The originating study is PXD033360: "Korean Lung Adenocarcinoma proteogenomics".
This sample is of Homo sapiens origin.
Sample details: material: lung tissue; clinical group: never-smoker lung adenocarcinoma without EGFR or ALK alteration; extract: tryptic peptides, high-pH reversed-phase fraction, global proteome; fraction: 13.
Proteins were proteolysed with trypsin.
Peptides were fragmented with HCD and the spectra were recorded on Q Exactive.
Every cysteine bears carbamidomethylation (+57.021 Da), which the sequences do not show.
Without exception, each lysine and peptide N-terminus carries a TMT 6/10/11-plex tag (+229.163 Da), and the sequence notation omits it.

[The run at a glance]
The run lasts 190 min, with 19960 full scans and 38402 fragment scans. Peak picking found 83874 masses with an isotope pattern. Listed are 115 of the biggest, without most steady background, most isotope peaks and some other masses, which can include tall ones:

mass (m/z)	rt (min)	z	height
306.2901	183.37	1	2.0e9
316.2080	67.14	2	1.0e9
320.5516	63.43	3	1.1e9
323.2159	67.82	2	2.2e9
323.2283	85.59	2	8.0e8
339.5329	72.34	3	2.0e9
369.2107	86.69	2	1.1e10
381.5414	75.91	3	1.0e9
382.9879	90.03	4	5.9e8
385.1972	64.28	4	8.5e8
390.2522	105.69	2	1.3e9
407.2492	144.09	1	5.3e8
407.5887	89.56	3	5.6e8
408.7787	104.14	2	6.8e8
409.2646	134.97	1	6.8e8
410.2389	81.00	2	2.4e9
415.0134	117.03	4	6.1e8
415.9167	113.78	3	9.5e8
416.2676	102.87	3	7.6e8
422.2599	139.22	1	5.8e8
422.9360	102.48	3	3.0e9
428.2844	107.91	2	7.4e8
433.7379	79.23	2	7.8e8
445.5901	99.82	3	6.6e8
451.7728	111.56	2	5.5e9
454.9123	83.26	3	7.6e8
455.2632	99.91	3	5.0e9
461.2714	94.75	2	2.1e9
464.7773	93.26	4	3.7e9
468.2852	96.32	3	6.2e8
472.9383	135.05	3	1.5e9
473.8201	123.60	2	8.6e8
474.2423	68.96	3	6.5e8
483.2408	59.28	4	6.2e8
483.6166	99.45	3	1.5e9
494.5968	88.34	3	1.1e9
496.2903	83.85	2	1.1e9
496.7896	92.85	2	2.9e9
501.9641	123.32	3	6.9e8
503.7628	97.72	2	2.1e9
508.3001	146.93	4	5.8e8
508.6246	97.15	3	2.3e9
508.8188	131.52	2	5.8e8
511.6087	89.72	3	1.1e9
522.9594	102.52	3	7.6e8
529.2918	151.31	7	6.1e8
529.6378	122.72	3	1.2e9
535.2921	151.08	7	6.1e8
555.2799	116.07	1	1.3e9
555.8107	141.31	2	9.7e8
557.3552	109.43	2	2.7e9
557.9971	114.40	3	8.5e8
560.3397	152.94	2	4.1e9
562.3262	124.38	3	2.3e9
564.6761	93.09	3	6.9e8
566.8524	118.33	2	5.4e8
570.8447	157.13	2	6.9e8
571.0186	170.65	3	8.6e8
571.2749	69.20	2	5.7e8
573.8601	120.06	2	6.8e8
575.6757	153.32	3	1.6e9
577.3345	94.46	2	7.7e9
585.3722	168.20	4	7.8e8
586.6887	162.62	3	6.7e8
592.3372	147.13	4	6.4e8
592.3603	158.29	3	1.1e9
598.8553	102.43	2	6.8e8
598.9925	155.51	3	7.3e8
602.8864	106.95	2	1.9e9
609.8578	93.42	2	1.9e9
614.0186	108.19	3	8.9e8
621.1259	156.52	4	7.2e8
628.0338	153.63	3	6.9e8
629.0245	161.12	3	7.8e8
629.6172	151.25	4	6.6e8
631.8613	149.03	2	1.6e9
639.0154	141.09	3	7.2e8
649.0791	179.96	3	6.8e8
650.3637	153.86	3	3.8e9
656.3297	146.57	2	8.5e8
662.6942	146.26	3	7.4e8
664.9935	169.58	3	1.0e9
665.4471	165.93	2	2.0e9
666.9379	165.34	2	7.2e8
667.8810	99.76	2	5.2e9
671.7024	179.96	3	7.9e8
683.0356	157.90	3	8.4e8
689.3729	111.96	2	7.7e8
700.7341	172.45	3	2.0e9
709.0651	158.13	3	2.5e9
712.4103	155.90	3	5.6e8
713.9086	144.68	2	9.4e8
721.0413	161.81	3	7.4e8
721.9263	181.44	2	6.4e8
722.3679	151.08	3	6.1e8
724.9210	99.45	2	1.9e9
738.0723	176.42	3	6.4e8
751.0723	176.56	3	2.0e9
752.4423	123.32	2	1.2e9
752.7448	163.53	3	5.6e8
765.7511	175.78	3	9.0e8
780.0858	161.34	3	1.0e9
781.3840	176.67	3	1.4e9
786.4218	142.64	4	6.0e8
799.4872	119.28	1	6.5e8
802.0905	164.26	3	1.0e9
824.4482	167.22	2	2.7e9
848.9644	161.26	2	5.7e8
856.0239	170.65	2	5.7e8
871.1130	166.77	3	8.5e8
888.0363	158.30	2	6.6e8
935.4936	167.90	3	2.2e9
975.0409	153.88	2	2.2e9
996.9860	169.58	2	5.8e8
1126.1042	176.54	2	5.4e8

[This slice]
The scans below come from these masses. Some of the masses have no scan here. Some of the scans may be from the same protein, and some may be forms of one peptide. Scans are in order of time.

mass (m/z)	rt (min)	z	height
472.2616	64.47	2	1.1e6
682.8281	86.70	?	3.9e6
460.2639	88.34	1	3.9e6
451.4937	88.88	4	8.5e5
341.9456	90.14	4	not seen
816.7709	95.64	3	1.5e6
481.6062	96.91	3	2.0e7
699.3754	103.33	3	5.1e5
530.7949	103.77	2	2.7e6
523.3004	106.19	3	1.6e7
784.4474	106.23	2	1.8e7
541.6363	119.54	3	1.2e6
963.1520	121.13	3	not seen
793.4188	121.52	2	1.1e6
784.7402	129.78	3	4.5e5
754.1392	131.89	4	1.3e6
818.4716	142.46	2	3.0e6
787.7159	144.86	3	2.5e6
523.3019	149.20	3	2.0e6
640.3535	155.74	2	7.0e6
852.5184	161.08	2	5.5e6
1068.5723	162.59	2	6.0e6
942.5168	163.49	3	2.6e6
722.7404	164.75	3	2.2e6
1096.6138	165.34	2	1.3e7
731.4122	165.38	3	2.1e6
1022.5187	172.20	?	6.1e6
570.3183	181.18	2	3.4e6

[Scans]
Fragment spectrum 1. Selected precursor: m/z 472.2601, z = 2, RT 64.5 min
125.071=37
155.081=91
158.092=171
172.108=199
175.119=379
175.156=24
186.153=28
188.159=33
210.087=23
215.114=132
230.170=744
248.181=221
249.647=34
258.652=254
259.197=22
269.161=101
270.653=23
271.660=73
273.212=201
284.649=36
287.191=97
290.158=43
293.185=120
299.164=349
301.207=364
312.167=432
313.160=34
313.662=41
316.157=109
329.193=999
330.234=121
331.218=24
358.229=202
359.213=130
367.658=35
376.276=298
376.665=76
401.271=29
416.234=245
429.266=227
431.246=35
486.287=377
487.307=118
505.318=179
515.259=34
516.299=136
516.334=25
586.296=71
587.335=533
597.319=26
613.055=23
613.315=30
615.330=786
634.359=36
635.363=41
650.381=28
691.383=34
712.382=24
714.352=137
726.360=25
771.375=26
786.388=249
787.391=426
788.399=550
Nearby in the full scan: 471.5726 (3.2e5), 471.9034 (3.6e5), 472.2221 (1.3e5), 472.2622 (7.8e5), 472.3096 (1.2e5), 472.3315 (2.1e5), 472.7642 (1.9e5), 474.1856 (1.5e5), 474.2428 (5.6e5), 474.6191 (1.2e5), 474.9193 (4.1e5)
Peptide candidates:
- GAAGEPGR (confidence 0.99)
Source protein: Collagen alpha-1(III) chain (COL3A1, P02461)
Explained peaks: 329.19 -> y3, 615.33 -> b5, 230.17 -> cleaved tag, 587.34 -> a5, 312.17 -> y3-NH3, 175.12 -> y1, 486.29 -> b4, 429.27 -> b3, 358.23 -> b2, 158.09 -> y1-NH3, 215.11 -> y2-NH3, 330.23 -> a2, 287.19 -> b1, 586.30 -> y6, 284.65 -> y6-H2O++, 515.26 -> y5, 401.27 -> a3, 597.32 -> b5-H2O, 712.38 -> b6, 259.20 -> a1

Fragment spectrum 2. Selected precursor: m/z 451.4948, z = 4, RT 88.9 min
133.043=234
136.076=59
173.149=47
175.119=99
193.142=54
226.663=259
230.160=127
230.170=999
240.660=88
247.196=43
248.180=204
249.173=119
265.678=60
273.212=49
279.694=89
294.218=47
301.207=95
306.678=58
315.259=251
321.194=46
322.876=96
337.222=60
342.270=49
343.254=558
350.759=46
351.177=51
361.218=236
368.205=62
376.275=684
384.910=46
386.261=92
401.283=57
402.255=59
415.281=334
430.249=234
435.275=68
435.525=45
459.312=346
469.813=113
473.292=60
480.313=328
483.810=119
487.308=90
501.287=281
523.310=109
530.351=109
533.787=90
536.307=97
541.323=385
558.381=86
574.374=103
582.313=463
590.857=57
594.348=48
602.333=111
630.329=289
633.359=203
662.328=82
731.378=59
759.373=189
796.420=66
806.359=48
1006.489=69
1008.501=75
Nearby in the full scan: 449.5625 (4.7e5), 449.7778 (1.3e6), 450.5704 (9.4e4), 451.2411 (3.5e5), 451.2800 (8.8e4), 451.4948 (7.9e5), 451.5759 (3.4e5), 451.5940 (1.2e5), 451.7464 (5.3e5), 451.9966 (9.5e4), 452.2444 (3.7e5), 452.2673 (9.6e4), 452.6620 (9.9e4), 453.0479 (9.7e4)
Peptide candidates:
- IHCPNRYPCK (confidence 0.99)
Source protein: Chordin-like protein 1 (CHRDL1, Q9BU40)
Explained peaks: 230.17 -> cleaved tag, 376.28 -> y1, 343.25 -> b1, 582.31 -> y7++, 480.31 -> b2, 315.26 -> a1, 133.04 -> immonium C(cam), 633.36 -> y3, 536.31 -> y2, 533.79 -> y6++, 240.66 -> b2++, 662.33 -> y8++, 796.42 -> y4, 368.21 -> PNR internal, 136.08 -> immonium Y

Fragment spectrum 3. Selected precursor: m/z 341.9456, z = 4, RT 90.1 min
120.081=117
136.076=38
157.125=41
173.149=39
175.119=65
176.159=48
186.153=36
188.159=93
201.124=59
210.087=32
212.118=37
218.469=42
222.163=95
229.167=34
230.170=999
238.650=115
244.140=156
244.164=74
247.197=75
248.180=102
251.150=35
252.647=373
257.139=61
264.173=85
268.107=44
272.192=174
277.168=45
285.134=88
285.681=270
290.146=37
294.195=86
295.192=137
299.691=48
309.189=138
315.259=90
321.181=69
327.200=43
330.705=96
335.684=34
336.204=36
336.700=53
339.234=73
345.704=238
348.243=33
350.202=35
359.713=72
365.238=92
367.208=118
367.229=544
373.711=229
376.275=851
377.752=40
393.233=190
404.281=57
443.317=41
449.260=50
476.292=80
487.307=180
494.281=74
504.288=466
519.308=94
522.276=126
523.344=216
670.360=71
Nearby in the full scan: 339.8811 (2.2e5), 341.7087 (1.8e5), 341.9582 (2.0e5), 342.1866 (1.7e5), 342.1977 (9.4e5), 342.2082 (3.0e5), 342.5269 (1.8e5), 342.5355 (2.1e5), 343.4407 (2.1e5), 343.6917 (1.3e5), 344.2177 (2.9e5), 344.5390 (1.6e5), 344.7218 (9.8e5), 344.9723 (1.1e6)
Peptide candidates:
- HHLENEK (confidence 0.45)
Source protein: Transcription factor MafB (MAFB, Q9Y5Q3), if the peptide is right
Explained peaks: 230.17 -> cleaved tag, 376.28 -> y1, 367.23 -> b1, 504.29 -> b2, 252.65 -> b2++, 373.71 -> b4++, 487.31 -> y2-H2O, 309.19 -> b3++, 476.29 -> a2, 339.23 -> a1

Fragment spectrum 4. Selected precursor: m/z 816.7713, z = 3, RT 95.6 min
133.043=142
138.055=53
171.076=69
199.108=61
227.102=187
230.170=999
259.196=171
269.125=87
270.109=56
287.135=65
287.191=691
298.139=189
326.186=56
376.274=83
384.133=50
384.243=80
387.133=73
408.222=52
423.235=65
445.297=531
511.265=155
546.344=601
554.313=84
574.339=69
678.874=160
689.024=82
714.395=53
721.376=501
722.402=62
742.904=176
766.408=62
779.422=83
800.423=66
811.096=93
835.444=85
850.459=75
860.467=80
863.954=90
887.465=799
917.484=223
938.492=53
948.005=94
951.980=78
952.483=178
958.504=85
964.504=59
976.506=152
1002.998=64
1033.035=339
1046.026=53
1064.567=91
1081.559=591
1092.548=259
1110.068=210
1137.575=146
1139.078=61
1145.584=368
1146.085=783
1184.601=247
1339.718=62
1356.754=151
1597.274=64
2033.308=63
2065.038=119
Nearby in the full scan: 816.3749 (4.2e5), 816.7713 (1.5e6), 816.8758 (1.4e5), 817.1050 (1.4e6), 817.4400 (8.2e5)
Peptide candidates:
- GPP[Oxidation]GPAGANGAP[Oxidation]GLRGGAGEP[Oxidation]GK (confidence 0.75)
Source protein: Collagen alpha-1(III) chain (COL3A1, P02461), if the peptide is right
Explained peaks: 230.17 -> cleaved tag, 887.47 -> b19++, 287.19 -> b1, 546.34 -> y3, 1081.56 -> y22++, 721.38 -> y22+++, 1033.04 -> y21++, 917.48 -> y8, 742.90 -> y14++, 259.20 -> a1, 678.87 -> y12++, 976.51 -> y20++, 1356.75 -> y12, 2065.04 -> y21, 948.01 -> y19++, 811.10 -> prec-NH3+++, 863.95 -> y17++, 835.44 -> y16++, 554.31 -> b4, 779.42 -> b7, 376.27 -> y1, 689.02 -> y21+++, 860.47 -> y7, 384.24 -> b2, 951.98 -> b20++, 850.46 -> b8, 171.08 -> P[Oxidation]G internal, 1339.72 -> y12-NH3, 766.41 -> b15++, 722.40 -> b6, 964.50 -> b9, 714.40 -> y13++

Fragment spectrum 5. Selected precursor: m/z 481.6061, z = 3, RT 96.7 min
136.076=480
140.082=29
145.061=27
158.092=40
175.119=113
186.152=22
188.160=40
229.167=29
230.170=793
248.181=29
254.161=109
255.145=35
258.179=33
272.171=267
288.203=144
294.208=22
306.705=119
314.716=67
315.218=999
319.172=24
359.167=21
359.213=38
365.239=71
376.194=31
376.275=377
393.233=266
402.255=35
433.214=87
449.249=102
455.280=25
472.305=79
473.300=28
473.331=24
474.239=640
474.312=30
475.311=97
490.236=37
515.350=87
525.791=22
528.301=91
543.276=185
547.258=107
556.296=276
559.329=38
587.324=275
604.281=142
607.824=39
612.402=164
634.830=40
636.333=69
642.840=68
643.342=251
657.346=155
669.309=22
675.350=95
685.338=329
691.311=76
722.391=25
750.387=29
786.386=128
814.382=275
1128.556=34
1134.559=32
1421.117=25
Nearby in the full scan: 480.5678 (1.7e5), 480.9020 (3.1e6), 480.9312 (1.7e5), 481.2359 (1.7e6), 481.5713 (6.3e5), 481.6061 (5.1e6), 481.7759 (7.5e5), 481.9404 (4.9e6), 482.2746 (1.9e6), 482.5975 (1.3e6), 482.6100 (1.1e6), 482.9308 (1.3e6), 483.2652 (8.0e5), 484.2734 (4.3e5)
Peptide candidates:
- YYEEPRK (confidence 0.90)
Source protein: Guanylate-binding protein 1 (GBP1, P32455) (or a close relative)
Explained peaks: 315.22 -> y3++, 230.17 -> cleaved tag, 136.08 -> immonium Y, 376.28 -> y1, 685.34 -> b3, 556.30 -> b2, 814.38 -> b4, 393.23 -> b1, 612.40 -> y3-NH3, 657.35 -> a3, 786.39 -> a4, 306.71 -> y3-NH3++, 254.16 -> PR internal, 528.30 -> a2, 515.35 -> y2-NH3, 365.24 -> a1, 258.18 -> y2-NH3++, 525.79 -> y6++

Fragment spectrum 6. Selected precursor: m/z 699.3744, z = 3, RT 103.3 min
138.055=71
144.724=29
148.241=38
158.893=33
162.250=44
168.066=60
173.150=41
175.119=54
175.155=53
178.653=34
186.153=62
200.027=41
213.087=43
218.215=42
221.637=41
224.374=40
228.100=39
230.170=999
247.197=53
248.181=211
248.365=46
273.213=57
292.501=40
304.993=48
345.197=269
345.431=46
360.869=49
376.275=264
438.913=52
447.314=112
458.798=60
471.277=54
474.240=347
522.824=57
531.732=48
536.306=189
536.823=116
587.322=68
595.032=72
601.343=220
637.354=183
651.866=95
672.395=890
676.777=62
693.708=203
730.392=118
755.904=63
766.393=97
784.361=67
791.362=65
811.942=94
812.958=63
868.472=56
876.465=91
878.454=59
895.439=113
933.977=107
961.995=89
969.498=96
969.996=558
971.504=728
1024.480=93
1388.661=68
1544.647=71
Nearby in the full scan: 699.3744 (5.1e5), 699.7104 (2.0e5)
Peptide candidates:
- DEIKQEEETCK (confidence 0.99)
Source protein: Remodeling and spacing factor 1 (RSF1, Q96T23)
Explained peaks: 230.17 -> cleaved tag, 474.24 -> b2, 345.20 -> b1, 376.28 -> y1, 601.34 -> b6++, 536.31 -> y2, 637.35 -> y3, 730.39 -> b8++, 536.82 -> b5++, 895.44 -> y5, 766.39 -> y4, 811.94 -> y9++, 1024.48 -> y6, 876.47 -> y10++, 587.32 -> b3

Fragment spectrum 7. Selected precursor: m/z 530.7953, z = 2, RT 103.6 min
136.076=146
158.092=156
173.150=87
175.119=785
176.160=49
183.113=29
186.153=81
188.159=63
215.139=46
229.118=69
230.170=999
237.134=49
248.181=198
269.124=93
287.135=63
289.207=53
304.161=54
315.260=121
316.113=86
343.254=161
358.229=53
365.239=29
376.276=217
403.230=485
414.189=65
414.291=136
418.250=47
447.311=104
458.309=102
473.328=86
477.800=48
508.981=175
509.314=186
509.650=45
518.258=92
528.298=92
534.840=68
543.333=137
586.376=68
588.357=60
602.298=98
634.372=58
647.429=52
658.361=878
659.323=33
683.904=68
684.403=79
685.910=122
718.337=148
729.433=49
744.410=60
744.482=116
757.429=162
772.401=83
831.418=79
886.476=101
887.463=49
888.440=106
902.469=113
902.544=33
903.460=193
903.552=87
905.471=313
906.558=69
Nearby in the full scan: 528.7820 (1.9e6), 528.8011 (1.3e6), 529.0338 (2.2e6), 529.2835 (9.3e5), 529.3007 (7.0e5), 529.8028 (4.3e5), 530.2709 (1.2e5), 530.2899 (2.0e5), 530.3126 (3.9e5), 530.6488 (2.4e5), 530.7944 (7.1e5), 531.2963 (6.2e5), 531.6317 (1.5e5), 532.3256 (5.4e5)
Peptide candidates: not identified

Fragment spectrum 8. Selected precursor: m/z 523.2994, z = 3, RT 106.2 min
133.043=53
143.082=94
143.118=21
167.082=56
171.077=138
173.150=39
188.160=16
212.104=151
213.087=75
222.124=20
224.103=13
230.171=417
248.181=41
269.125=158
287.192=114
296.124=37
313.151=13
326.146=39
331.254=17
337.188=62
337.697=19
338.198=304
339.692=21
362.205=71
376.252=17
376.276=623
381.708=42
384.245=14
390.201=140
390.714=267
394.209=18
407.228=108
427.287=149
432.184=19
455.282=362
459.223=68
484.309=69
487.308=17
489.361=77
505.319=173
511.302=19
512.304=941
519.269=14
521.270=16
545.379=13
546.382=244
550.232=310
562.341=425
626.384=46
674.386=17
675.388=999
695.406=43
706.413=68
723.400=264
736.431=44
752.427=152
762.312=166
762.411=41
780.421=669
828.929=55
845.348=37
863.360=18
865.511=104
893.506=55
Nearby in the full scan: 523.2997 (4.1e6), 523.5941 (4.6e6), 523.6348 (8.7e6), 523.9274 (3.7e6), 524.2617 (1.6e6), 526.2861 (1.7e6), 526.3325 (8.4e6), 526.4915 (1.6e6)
Peptide candidates:
- GPAGPNGIP[Oxidation]GEK (confidence 0.90)
Source protein: Collagen alpha-1(III) chain (COL3A1, P02461)
Explained peaks: 675.39 -> y4, 512.30 -> b4, 780.42 -> b7, 376.28 -> y1, 562.34 -> y3, 230.17 -> cleaved tag, 455.28 -> b3, 338.20 -> y4++, 723.40 -> b6, 505.32 -> y2, 269.13 -> GPN internal, 752.43 -> a7, 212.10 -> PN internal, 427.29 -> a3, 171.08 -> P[Oxidation]G internal, 287.19 -> b1, 865.51 -> a8, 143.08 -> P[Oxidation]G-CO internal, 484.31 -> a4, 893.51 -> b8, 695.41 -> a6, 762.41 -> b7-H2O, 326.15 -> GPNG internal, 487.31 -> y2-H2O, 384.25 -> b2

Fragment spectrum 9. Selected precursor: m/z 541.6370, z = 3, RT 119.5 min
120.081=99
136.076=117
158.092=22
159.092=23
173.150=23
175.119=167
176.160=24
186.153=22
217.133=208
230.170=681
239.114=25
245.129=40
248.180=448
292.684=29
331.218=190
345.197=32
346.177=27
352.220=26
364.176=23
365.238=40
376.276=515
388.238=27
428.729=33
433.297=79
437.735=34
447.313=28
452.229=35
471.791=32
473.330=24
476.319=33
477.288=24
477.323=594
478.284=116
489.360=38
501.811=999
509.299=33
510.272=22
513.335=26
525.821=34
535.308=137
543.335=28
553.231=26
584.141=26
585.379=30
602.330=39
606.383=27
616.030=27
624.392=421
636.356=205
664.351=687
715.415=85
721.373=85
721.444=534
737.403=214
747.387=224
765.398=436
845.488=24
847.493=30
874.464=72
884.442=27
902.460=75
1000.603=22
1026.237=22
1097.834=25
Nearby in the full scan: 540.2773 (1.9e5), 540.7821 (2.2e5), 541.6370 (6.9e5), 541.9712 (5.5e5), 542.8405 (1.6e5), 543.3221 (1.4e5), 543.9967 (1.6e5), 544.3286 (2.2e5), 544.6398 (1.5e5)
Peptide candidates:
- TFGETHPFTK (confidence 0.99)
Source protein: Leukotriene A-4 hydrolase (LTA4H, P09960)
Explained peaks: 664.35 -> b4, 230.17 -> cleaved tag, 477.32 -> y2, 721.44 -> y4, 376.28 -> y1, 765.40 -> b5, 624.39 -> y3, 747.39 -> b5-H2O, 737.40 -> a5, 217.13 -> PF-CO internal, 636.36 -> a4, 331.22 -> b1, 535.31 -> b3, 478.28 -> b2, 120.08 -> immonium F, 902.46 -> b6, 874.46 -> a6, 245.13 -> PF internal, 884.44 -> b6-H2O, 606.38 -> y3-H2O, 346.18 -> PFT internal, 352.22 -> y4-H2O++, 239.11 -> TH internal

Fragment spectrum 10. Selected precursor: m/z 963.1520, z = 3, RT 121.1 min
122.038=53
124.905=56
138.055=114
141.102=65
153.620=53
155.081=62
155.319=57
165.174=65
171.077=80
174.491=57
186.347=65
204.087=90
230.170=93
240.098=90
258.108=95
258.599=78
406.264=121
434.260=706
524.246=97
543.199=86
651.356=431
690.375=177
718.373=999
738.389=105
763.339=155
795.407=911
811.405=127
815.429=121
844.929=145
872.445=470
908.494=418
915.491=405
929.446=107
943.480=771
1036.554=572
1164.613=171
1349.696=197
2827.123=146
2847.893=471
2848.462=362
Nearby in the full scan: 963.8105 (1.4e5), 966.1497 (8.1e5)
Peptide candidates:
- GFP[Oxidation]GNPGAP[Oxidation]GSP[Oxidation]GPAGQQGAIGSPGPAGPR (confidence 0.35)
Source protein: Collagen alpha-1(III) chain (COL3A1, P02461), if the peptide is right
Explained peaks: 718.37 -> b5, 795.41 -> y9, 943.48 -> b8, 434.26 -> b2, 1036.55 -> y12, 872.45 -> b7, 651.36 -> y7, 908.49 -> y10, 915.49 -> a8, 1349.70 -> y15, 690.38 -> a5, 1164.61 -> y13, 815.43 -> b6, 406.26 -> a2, 738.39 -> y8, 524.25 -> P[Oxidation]GPAGQ internal, 258.11 -> P[Oxidation]GS internal, 230.17 -> cleaved tag, 240.10 -> P[Oxidation]GS-H2O internal, 171.08 -> P[Oxidation]G internal, 155.08 -> PG internal

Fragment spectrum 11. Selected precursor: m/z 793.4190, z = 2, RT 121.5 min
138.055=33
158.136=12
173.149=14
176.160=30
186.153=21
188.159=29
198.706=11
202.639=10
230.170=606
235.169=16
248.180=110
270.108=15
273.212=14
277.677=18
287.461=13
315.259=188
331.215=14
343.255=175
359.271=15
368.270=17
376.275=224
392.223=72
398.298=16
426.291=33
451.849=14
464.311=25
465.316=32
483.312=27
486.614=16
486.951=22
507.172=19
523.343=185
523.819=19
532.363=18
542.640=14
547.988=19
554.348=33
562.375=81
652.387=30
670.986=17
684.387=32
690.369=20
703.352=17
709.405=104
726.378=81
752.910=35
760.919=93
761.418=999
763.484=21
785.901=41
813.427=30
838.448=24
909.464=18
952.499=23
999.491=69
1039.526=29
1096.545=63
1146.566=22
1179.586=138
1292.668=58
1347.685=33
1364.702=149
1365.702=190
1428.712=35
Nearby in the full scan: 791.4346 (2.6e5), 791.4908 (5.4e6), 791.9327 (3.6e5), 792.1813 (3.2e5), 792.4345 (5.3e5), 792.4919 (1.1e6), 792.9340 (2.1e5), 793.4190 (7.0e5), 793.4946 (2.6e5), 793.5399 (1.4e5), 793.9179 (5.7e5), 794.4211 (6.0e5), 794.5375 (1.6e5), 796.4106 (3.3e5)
Peptide candidates:
- LM[Oxidation]GSNEGEFK (confidence 0.99)
Source protein: Collagen alpha-1(III) chain (COL3A1, P02461)
Explained peaks: 761.42 -> prec-CH4SO++, 230.17 -> cleaved tag, 376.28 -> y1, 315.26 -> a1, 523.34 -> y2, 343.26 -> b1, 1179.59 -> y9-CH4SO, 709.41 -> y4, 999.49 -> b8-CH4SO, 1096.55 -> y8, 426.29 -> b2-CH4SO, 684.39 -> b5-CH4SO, 813.43 -> b6-CH4SO, 652.39 -> y3, 1039.53 -> y7, 483.31 -> b3-CH4SO, 838.45 -> y5, 952.50 -> y6, 1146.57 -> b9-CH4SO

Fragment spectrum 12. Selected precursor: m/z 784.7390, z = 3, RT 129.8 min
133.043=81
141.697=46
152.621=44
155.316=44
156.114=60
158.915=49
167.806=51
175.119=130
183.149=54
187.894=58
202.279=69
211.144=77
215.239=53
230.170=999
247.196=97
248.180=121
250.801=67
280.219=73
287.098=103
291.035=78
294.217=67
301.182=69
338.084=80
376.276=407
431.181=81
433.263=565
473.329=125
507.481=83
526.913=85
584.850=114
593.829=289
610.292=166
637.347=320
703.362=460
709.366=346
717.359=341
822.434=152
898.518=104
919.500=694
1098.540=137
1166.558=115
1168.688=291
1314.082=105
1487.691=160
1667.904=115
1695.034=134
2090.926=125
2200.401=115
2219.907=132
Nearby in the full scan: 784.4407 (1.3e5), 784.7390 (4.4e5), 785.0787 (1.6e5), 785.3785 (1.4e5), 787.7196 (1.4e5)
Peptide candidates:
- KYDGYTSCPLVTGYNR (confidence 0.99)
Source protein: Sulfide:quinone oxidoreductase, mitochondrial (SQOR, Q9Y6N5)
Explained peaks: 230.17 -> cleaved tag, 919.50 -> y8, 433.26 -> b3++, 709.37 -> y6, 717.36 -> b8++, 637.35 -> b7++, 593.83 -> b6++, 610.29 -> y5, 1487.69 -> y13, 175.12 -> y1, 1166.56 -> y10, 133.04 -> immonium C(cam), 211.14 -> PL internal, 294.22 -> b1++, 183.15 -> PL-CO internal

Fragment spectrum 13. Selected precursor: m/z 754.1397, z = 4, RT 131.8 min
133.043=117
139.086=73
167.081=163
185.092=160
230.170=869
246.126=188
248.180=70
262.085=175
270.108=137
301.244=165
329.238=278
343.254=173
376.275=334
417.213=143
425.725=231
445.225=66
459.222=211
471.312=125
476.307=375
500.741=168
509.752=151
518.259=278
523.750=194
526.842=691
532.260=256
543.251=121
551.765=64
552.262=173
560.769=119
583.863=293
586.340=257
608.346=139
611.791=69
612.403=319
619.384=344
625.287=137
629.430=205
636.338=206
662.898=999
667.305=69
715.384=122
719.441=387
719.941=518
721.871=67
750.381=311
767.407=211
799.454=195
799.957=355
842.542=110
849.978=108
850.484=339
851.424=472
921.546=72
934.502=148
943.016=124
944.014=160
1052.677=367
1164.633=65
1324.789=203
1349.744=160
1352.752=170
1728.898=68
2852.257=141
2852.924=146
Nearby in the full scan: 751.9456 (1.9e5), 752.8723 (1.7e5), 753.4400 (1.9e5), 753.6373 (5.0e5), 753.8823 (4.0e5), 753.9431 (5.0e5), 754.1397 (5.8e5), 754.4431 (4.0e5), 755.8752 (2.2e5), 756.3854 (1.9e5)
Peptide candidates:
- VFCNM[Oxidation]ETGETCISANPLNVPRK as its M+2 isotope (confidence 0.90)
Source protein: Collagen alpha-1(III) chain (COL3A1, P02461)
Explained peaks: 662.90 -> y10++, 230.17 -> cleaved tag, 526.84 -> y7++, 719.94 -> y11++ iso1, 719.44 -> y11++, 476.31 -> b2, 1052.68 -> y7, 799.96 -> y12++ iso1, 619.38 -> y9++, 850.48 -> y13++ iso1, 376.28 -> y1, 612.40 -> y3-NH3, 750.38 -> b4, 583.86 -> y8++, 329.24 -> b1, 636.34 -> b3, 629.43 -> y3, 1324.79 -> y10, 799.45 -> y12++, 262.09 -> NM[Oxidation] internal, 301.24 -> a1, 934.50 -> y15-NH3++, 608.35 -> a3, 943.02 -> y15++, 133.04 -> immonium C(cam), 842.54 -> y5, 849.98 -> y13++

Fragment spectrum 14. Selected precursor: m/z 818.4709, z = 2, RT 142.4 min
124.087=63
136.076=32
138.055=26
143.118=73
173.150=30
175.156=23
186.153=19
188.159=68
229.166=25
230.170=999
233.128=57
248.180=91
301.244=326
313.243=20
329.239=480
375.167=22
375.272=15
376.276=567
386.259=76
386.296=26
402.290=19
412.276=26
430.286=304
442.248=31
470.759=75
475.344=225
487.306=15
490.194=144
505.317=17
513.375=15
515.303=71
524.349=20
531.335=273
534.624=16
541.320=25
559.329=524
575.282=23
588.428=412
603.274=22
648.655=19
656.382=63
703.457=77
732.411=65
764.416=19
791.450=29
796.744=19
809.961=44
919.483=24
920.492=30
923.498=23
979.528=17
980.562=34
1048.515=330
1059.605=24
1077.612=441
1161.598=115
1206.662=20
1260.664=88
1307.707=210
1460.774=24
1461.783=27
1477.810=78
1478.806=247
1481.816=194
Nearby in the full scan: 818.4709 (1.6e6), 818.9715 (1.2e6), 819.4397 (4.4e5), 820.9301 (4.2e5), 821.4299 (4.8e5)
Peptide candidates:
- VTEPYNDLVK (confidence 0.99)
Source protein: Metal transporter CNNM4 (CNNM4, Q6P4Q7)
Explained peaks: 230.17 -> cleaved tag, 376.28 -> y1, 559.33 -> b3, 329.24 -> b1, 1077.61 -> y7, 588.43 -> y3, 1048.52 -> b7, 301.24 -> a1, 430.29 -> b2, 531.34 -> a3, 475.34 -> y2, 1307.71 -> y9, 490.19 -> PYND internal, 1161.60 -> b8, 1260.66 -> b9, 703.46 -> y4, 656.38 -> b4, 809.96 -> prec-NH3++, 980.56 -> y6, 136.08 -> immonium Y, 412.28 -> b2-H2O, 541.32 -> b3-H2O, 1059.61 -> y7-H2O, 375.17 -> PYN internal, 603.27 -> PYNDL internal, 1206.66 -> y8, 402.29 -> a2

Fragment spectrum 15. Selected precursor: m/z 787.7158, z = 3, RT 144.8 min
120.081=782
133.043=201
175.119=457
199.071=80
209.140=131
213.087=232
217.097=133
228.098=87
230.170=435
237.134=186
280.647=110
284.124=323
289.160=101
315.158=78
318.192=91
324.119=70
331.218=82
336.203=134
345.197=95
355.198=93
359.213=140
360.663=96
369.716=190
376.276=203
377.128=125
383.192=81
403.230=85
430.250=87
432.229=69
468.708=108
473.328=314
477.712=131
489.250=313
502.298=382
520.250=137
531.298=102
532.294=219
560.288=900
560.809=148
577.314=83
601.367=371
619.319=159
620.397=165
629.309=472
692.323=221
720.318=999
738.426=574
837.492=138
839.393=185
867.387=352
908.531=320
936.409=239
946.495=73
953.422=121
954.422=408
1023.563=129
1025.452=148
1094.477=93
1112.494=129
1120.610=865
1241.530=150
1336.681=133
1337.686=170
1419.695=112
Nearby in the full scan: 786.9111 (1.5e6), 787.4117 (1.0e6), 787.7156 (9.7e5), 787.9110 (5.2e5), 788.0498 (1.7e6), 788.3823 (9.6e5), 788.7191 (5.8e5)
Peptide candidates:
- DSGACFSASEPDAVHVVLDR (confidence 0.99)
Source protein: Glutamine amidotransferase-like class 1 domain-containing protein 1 (GATD1, Q8NB37)
Explained peaks: 720.32 -> b5, 560.29 -> b4, 1120.61 -> y10, 120.08 -> immonium F, 738.43 -> y6, 175.12 -> y1, 230.17 -> cleaved tag, 954.42 -> b7, 502.30 -> y4, 601.37 -> y5, 867.39 -> b6, 284.12 -> PDA internal, 908.53 -> y8, 489.25 -> b3, 936.41 -> b7-H2O, 213.09 -> PD internal, 692.32 -> a5, 532.29 -> a4, 133.04 -> immonium C(cam), 369.72 -> y6++, 237.13 -> VH internal, 839.39 -> a6, 1337.69 -> y12 iso1, 619.32 -> PDAVHV internal, 1241.53 -> b10, 560.81 -> y10++, 1025.45 -> b8, 837.49 -> y7, 520.25 -> PDAVH internal, 336.20 -> VHV internal, 1336.68 -> y12, 209.14 -> VH-CO internal, 1112.49 -> b9, 1023.56 -> y9, 345.20 -> b1, 1094.48 -> b9-H2O, 403.23 -> y3, 383.19 -> PDAV internal, 432.23 -> b2

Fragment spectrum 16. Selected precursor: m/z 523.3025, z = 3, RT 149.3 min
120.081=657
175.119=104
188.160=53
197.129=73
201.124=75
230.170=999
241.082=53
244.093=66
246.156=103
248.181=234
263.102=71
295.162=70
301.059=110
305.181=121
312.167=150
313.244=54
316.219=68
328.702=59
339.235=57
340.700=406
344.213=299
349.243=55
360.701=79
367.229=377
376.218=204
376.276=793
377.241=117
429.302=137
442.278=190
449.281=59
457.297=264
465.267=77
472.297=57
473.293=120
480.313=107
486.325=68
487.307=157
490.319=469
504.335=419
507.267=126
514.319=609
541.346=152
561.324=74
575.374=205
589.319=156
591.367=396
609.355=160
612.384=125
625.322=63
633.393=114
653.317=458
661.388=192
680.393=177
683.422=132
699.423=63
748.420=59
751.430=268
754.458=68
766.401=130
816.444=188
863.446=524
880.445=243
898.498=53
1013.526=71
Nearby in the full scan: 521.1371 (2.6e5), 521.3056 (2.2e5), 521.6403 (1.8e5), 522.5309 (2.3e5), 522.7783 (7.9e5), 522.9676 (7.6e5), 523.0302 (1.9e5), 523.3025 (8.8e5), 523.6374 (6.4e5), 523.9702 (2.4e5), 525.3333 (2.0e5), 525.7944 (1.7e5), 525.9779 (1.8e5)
Peptide candidates:
- FM[Oxidation]ELNLAQK (confidence 0.99)
Source protein: Prefoldin subunit 3 (VBP1, P61758)
Explained peaks: 230.17 -> cleaved tag, 376.28 -> y1, 120.08 -> immonium F, 653.32 -> b3, 504.34 -> y2, 880.45 -> b5, 575.37 -> y3, 816.44 -> b5-CH4SO, 487.31 -> y2-NH3, 589.32 -> b3-CH4SO, 766.40 -> b4, 377.24 -> b1, 486.33 -> y2-H2O, 625.32 -> a3, 349.24 -> a1

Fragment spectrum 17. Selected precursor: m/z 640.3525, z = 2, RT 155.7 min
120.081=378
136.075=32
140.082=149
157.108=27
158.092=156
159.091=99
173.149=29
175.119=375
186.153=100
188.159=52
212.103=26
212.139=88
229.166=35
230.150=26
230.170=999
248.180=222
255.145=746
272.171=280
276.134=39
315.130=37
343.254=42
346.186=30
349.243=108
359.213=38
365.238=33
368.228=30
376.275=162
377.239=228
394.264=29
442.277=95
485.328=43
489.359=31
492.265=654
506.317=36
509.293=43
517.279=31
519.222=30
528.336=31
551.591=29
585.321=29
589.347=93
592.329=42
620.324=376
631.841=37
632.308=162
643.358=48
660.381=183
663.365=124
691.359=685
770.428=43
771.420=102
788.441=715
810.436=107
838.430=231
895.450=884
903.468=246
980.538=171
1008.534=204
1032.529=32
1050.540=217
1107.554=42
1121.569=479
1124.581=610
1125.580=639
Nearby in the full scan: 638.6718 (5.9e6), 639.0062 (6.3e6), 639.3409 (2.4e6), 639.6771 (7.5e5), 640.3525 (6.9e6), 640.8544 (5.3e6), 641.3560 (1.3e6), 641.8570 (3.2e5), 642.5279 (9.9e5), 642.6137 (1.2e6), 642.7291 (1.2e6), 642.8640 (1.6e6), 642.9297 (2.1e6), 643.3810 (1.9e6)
Peptide candidates:
- FDQAFGLPR (confidence 0.99)
Source protein: Heat shock protein beta-1 (HSPB1, P04792)
Explained peaks: 230.17 -> cleaved tag, 895.45 -> b6, 255.15 -> y2-NH3, 788.44 -> y7, 691.36 -> b4, 492.27 -> b2, 120.08 -> immonium F, 620.32 -> b3, 175.12 -> y1, 272.17 -> y2, 903.47 -> y8, 838.43 -> b5, 377.24 -> b1, 1008.53 -> b7, 660.38 -> y6, 980.54 -> a7, 158.09 -> y1-NH3, 663.37 -> a4, 349.24 -> a1, 810.44 -> a5, 771.42 -> y7-NH3, 442.28 -> y4, 589.35 -> y5, 643.36 -> y6-NH3, 592.33 -> a3, 276.13 -> AFG internal, 631.84 -> prec-NH3++, 315.13 -> DQA internal, 368.23 -> y3-NH3, 157.11 -> y1-H2O

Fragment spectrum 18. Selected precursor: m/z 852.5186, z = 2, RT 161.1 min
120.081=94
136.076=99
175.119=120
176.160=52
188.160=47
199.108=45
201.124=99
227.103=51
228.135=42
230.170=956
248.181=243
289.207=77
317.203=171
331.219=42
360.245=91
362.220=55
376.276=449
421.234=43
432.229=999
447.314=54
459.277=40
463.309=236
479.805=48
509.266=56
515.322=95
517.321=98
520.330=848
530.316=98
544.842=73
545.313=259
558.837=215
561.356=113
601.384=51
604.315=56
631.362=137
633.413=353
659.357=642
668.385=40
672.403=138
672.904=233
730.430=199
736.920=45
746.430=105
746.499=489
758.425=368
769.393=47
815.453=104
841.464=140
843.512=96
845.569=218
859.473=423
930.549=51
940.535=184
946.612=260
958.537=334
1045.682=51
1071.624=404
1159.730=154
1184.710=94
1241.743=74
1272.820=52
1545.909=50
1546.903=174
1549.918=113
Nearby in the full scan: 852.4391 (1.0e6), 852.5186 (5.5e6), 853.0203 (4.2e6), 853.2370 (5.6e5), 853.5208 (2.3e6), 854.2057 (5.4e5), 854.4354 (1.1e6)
Peptide candidates:
- SDINVTVLIGSK (confidence 0.99)
Source protein: RAD50-interacting protein 1 (RINT1, Q6NUQ1)
Explained peaks: 432.23 -> b2, 230.17 -> cleaved tag, 520.33 -> y3, 659.36 -> b4, 746.50 -> y5, 376.28 -> y1, 859.47 -> b6, 1071.62 -> b8, 758.43 -> b5, 633.41 -> y4, 958.54 -> b7, 946.61 -> y7, 545.31 -> b3, 463.31 -> y2, 845.57 -> y6, 730.43 -> a5, 940.54 -> b7-H2O, 317.20 -> b1, 1159.73 -> y9, 841.46 -> b6-H2O, 631.36 -> a4, 201.12 -> VT internal, 517.32 -> a3, 843.51 -> prec-H2O++, 1184.71 -> b9, 289.21 -> a1, 1241.74 -> b10, 1272.82 -> y10, 1045.68 -> y8, 930.55 -> a7, 228.14 -> IN internal

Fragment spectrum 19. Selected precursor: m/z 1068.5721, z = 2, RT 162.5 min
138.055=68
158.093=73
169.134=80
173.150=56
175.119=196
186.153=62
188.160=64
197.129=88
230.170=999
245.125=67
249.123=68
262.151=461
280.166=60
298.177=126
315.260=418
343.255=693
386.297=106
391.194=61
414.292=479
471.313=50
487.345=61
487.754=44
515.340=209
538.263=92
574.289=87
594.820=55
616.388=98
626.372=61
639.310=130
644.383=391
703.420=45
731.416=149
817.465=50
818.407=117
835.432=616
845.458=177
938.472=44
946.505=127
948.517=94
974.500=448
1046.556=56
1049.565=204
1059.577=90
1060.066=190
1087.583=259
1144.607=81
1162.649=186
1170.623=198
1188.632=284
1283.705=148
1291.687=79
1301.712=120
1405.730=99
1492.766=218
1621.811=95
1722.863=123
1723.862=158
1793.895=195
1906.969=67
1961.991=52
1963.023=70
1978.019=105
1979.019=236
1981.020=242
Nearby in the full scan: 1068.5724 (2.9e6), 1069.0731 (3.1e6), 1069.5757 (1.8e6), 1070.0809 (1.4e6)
Peptide candidates:
- LATQ[Deamidated]SNEITIPVTFESR (confidence 0.99)
Source protein: Heat shock protein beta-1 (HSPB1, P04792)
Explained peaks: 230.17 -> cleaved tag, 343.26 -> b1, 835.43 -> y7, 414.29 -> b2, 262.15 -> y2, 974.50 -> b7, 315.26 -> a1, 644.38 -> b4, 1188.63 -> b9, 1087.58 -> b8, 1492.77 -> y13, 515.34 -> b3, 1049.57 -> y9, 1170.62 -> b9-H2O, 175.12 -> y1, 1793.90 -> y16, 1060.07 -> prec-NH3++, 1162.65 -> y10, 845.46 -> b6, 1723.86 -> y15 iso1, 731.42 -> b5, 1283.71 -> b10-H2O, 639.31 -> y5, 946.51 -> a7, 298.18 -> PVT internal, 1722.86 -> y15, 1301.71 -> b10, 818.41 -> y7-NH3, 386.30 -> a2, 1405.73 -> y12, 616.39 -> a4, 1621.81 -> y14, 948.52 -> y8, 538.26 -> y4, 1059.58 -> prec-H2O++, 197.13 -> PV internal, 574.29 -> PVTFE internal, 169.13 -> PV-CO internal, 1291.69 -> y11, 158.09 -> y1-NH3, 249.12 -> TF internal, 245.13 -> y2-NH3, 391.19 -> y3, 626.37 -> b4-H2O, 487.35 -> a3, 280.17 -> PVT-H2O internal, 817.47 -> a6, 703.42 -> a5

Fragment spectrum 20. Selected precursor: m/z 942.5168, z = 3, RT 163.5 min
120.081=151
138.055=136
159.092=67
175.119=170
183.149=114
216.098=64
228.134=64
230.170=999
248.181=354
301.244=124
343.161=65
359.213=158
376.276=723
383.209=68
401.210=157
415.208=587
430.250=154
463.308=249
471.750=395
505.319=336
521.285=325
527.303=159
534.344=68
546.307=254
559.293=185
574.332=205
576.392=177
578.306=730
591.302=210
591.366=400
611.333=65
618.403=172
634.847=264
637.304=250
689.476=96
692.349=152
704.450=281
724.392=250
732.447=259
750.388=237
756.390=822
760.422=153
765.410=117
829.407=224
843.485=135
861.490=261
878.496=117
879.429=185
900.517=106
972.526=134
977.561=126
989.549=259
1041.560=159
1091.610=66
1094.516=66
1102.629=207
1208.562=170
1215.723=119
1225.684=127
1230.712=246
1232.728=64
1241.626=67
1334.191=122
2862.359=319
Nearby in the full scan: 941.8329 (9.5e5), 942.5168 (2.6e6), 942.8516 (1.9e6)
Peptide candidates:
- VM[Oxidation]DTHLVNIQDVILQENLEK (confidence 0.99)
Source protein: TBC1 domain family member 5 (TBC1D5, Q92609)
Explained peaks: 230.17 -> cleaved tag, 756.39 -> b11++, 578.31 -> b8++, 376.28 -> y1, 415.21 -> b5++, 471.75 -> b6++, 505.32 -> y2, 521.29 -> b7++, 634.85 -> b9++, 861.49 -> y5, 732.45 -> y4, 989.55 -> y6, 829.41 -> b5, 591.30 -> b3, 1102.63 -> y7, 618.40 -> y3, 527.30 -> b3-CH4SO, 1041.56 -> b7, 692.35 -> b4, 843.49 -> y5-H2O, 972.53 -> y6-NH3, 977.56 -> b7-CH4SO, 301.24 -> a1, 1215.72 -> y8, 878.50 -> b6-CH4SO, 765.41 -> b5-CH4SO, 1091.61 -> b8-CH4SO, 343.16 -> QDV internal, 228.13 -> NI internal

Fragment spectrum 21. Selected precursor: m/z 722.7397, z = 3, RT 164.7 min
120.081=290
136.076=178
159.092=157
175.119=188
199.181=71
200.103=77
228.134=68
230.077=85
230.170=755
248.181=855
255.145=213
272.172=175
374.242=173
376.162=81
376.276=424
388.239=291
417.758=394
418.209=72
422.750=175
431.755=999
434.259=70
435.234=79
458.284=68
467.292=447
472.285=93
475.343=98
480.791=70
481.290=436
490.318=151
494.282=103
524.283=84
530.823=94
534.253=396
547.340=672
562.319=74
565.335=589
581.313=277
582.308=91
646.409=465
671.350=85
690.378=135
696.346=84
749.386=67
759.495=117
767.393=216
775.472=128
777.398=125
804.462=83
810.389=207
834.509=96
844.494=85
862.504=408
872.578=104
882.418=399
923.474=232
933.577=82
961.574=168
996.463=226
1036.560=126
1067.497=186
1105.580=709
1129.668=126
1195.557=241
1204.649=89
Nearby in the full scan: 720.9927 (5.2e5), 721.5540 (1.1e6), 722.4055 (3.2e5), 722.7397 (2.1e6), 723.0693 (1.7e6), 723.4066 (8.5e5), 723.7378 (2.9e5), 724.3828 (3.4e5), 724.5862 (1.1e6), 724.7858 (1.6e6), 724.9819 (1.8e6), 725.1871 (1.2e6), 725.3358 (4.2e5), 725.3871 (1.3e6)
Peptide candidates:
- TYSWDNAQVILVGNK (confidence 0.65)
- TYSWDNAQVLLVGNK (confidence 0.30)
The I/L forms fit the peaks equally well.
Source protein: Ras-related protein Rab-3B (RAB3B, P20337) (or a close relative)
Explained peaks for the leading candidate: 230.17 -> cleaved tag, 547.34 -> y3, 646.41 -> y4, 376.28 -> y1, 882.42 -> b5, 581.31 -> b3, 1195.56 -> b8, 996.46 -> b6, 767.39 -> b4, 1067.50 -> b7, 136.08 -> immonium Y, 159.09 -> immonium W, 490.32 -> y2, 759.50 -> y5, 872.58 -> y6, 494.28 -> b2, 749.39 -> b4-H2O

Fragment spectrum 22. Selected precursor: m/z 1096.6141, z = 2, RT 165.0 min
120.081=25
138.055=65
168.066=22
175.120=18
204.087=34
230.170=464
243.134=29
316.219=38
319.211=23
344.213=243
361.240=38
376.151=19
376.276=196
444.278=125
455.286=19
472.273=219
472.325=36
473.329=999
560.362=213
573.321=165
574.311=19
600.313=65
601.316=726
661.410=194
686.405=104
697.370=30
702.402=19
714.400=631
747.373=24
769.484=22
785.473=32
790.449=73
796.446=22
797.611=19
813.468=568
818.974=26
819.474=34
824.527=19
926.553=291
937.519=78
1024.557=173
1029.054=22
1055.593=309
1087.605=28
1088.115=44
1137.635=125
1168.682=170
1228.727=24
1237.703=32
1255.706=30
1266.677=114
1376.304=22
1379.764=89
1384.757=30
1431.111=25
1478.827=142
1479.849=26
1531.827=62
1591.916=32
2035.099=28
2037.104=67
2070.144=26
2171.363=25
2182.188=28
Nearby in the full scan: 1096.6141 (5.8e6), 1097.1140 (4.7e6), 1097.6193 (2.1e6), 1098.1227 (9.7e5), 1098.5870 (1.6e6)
Peptide candidates:
- NQEIVIEISFETSPK (confidence 0.99)
Source protein: Leukotriene A-4 hydrolase (LTA4H, P09960)
Explained peaks: 473.33 -> y2, 601.32 -> b3, 714.40 -> b4, 813.47 -> b5, 230.17 -> cleaved tag, 1055.59 -> b7, 926.55 -> b6, 344.21 -> b1, 472.27 -> b2, 560.36 -> y3, 376.28 -> y1, 661.41 -> y4, 1024.56 -> y7, 1168.68 -> b8, 573.32 -> a3, 1478.83 -> y11, 444.28 -> a2, 1137.64 -> y8, 1266.68 -> y9, 686.41 -> a4, 1379.76 -> y10, 937.52 -> y6, 790.45 -> y5, 1531.83 -> b11, 1088.12 -> prec-H2O++ iso1, 316.22 -> a1, 1237.70 -> b9-H2O, 1591.92 -> y12, 785.47 -> a5, 697.37 -> b4-NH3, 1255.71 -> b9, 1384.76 -> b10-H2O, 243.13 -> EI internal, 1087.61 -> prec-H2O++, 120.08 -> immonium F, 455.29 -> EIVI internal

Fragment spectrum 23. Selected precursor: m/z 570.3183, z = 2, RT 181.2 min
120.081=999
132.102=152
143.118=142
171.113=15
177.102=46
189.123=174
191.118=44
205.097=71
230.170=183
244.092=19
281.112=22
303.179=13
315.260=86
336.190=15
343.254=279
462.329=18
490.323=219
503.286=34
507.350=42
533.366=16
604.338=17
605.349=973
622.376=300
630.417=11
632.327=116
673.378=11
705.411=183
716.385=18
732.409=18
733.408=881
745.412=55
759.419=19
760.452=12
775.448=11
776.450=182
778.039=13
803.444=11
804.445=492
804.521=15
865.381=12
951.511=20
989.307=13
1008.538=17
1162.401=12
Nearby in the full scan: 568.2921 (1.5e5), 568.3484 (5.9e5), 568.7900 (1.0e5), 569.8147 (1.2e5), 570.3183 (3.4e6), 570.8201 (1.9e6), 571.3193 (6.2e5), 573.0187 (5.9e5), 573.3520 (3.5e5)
Peptide candidates:
- LFDQAFGL (confidence 0.99)
Source protein: Heat shock protein beta-1 (HSPB1, P04792)
Explained peaks: 120.08 -> immonium F, 605.35 -> b3, 733.41 -> b4, 804.45 -> b5, 343.25 -> b1, 490.32 -> b2, 705.41 -> a4, 230.17 -> cleaved tag, 776.45 -> a5, 189.12 -> y2, 132.10 -> y1, 315.26 -> a1, 205.10 -> FG internal, 177.10 -> FG-CO internal, 951.51 -> b6, 244.09 -> DQ internal, 716.39 -> b4-NH3, 462.33 -> a2, 1008.54 -> b7, 171.11 -> y2-H2O, 336.19 -> y3

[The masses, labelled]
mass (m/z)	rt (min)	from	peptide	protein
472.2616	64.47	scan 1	GAAGEPGR	COL3A1
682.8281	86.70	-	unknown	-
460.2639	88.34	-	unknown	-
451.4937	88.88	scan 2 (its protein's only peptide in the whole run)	IHCPNRYPCK	CHRDL1 (rests on one peptide)
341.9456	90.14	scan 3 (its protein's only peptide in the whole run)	HHLENEK (only a guess)	MAFB, if the peptide is right (rests on one peptide)
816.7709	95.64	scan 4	GPP[Oxidation]GPAGANGAP[Oxidation]GLRGGAGEP[Oxidation]GK (uncertain)	COL3A1, if the peptide is right
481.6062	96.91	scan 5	YYEEPRK	GBP1 (or a close relative)
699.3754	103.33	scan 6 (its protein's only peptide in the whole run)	DEIKQEEETCK	RSF1 (rests on one peptide)
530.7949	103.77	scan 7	unknown	-
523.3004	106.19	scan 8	GPAGPNGIP[Oxidation]GEK	COL3A1
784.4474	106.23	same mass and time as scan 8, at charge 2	GPAGPNGIP[Oxidation]GEK	COL3A1
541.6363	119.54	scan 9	TFGETHPFTK	LTA4H
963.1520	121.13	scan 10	GFP[Oxidation]GNPGAP[Oxidation]GSP[Oxidation]GPAGQQGAIGSPGPAGPR (only a guess)	COL3A1, if the peptide is right
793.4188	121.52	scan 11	LM[Oxidation]GSNEGEFK	COL3A1
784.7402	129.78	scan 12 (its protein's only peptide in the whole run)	KYDGYTSCPLVTGYNR	SQOR (rests on one peptide)
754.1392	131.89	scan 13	VFCNM[Oxidation]ETGETCISANPLNVPRK as its M+2 isotope	COL3A1
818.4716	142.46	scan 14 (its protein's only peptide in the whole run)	VTEPYNDLVK	CNNM4 (rests on one peptide)
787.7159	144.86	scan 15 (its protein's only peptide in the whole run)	DSGACFSASEPDAVHVVLDR	GATD1 (rests on one peptide)
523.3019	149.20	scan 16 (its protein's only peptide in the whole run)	FM[Oxidation]ELNLAQK	VBP1 (rests on one peptide)
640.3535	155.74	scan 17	FDQAFGLPR	HSPB1
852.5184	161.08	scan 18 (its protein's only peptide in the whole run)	SDINVTVLIGSK	RINT1 (rests on one peptide)
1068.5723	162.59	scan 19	LATQ[Deamidated]SNEITIPVTFESR	HSPB1
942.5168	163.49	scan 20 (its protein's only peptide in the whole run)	VM[Oxidation]DTHLVNIQDVILQENLEK	TBC1D5 (rests on one peptide)
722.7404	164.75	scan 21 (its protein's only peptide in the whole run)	TYSWDNAQVILVGNK (I or L uncertain)	RAB3B (or a close relative) (rests on one peptide)
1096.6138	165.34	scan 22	NQEIVIEISFETSPK	LTA4H
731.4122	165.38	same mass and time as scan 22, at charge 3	NQEIVIEISFETSPK	LTA4H
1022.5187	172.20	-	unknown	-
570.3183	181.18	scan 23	LFDQAFGL	HSPB1

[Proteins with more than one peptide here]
- Scans 1, 8, 11 and 13: 4 peptides of Collagen alpha-1(III) chain (COL3A1, P02461). These scans cover residues 492-503, 519-526, 1292-1313 and 1392-1401 of its 1466 residues. Scans 4 and 10 may belong here too.
- Scans 9 and 22: 2 peptides of Leukotriene A-4 hydrolase (LTA4H, P09960). These scans cover residues 98-112 and 356-365 of its 611 residues.
- Scans 17, 19 and 23: 3 peptides of Heat shock protein beta-1 (HSPB1, P04792). These scans cover residues 28-37 and 172-188 of its 205 residues.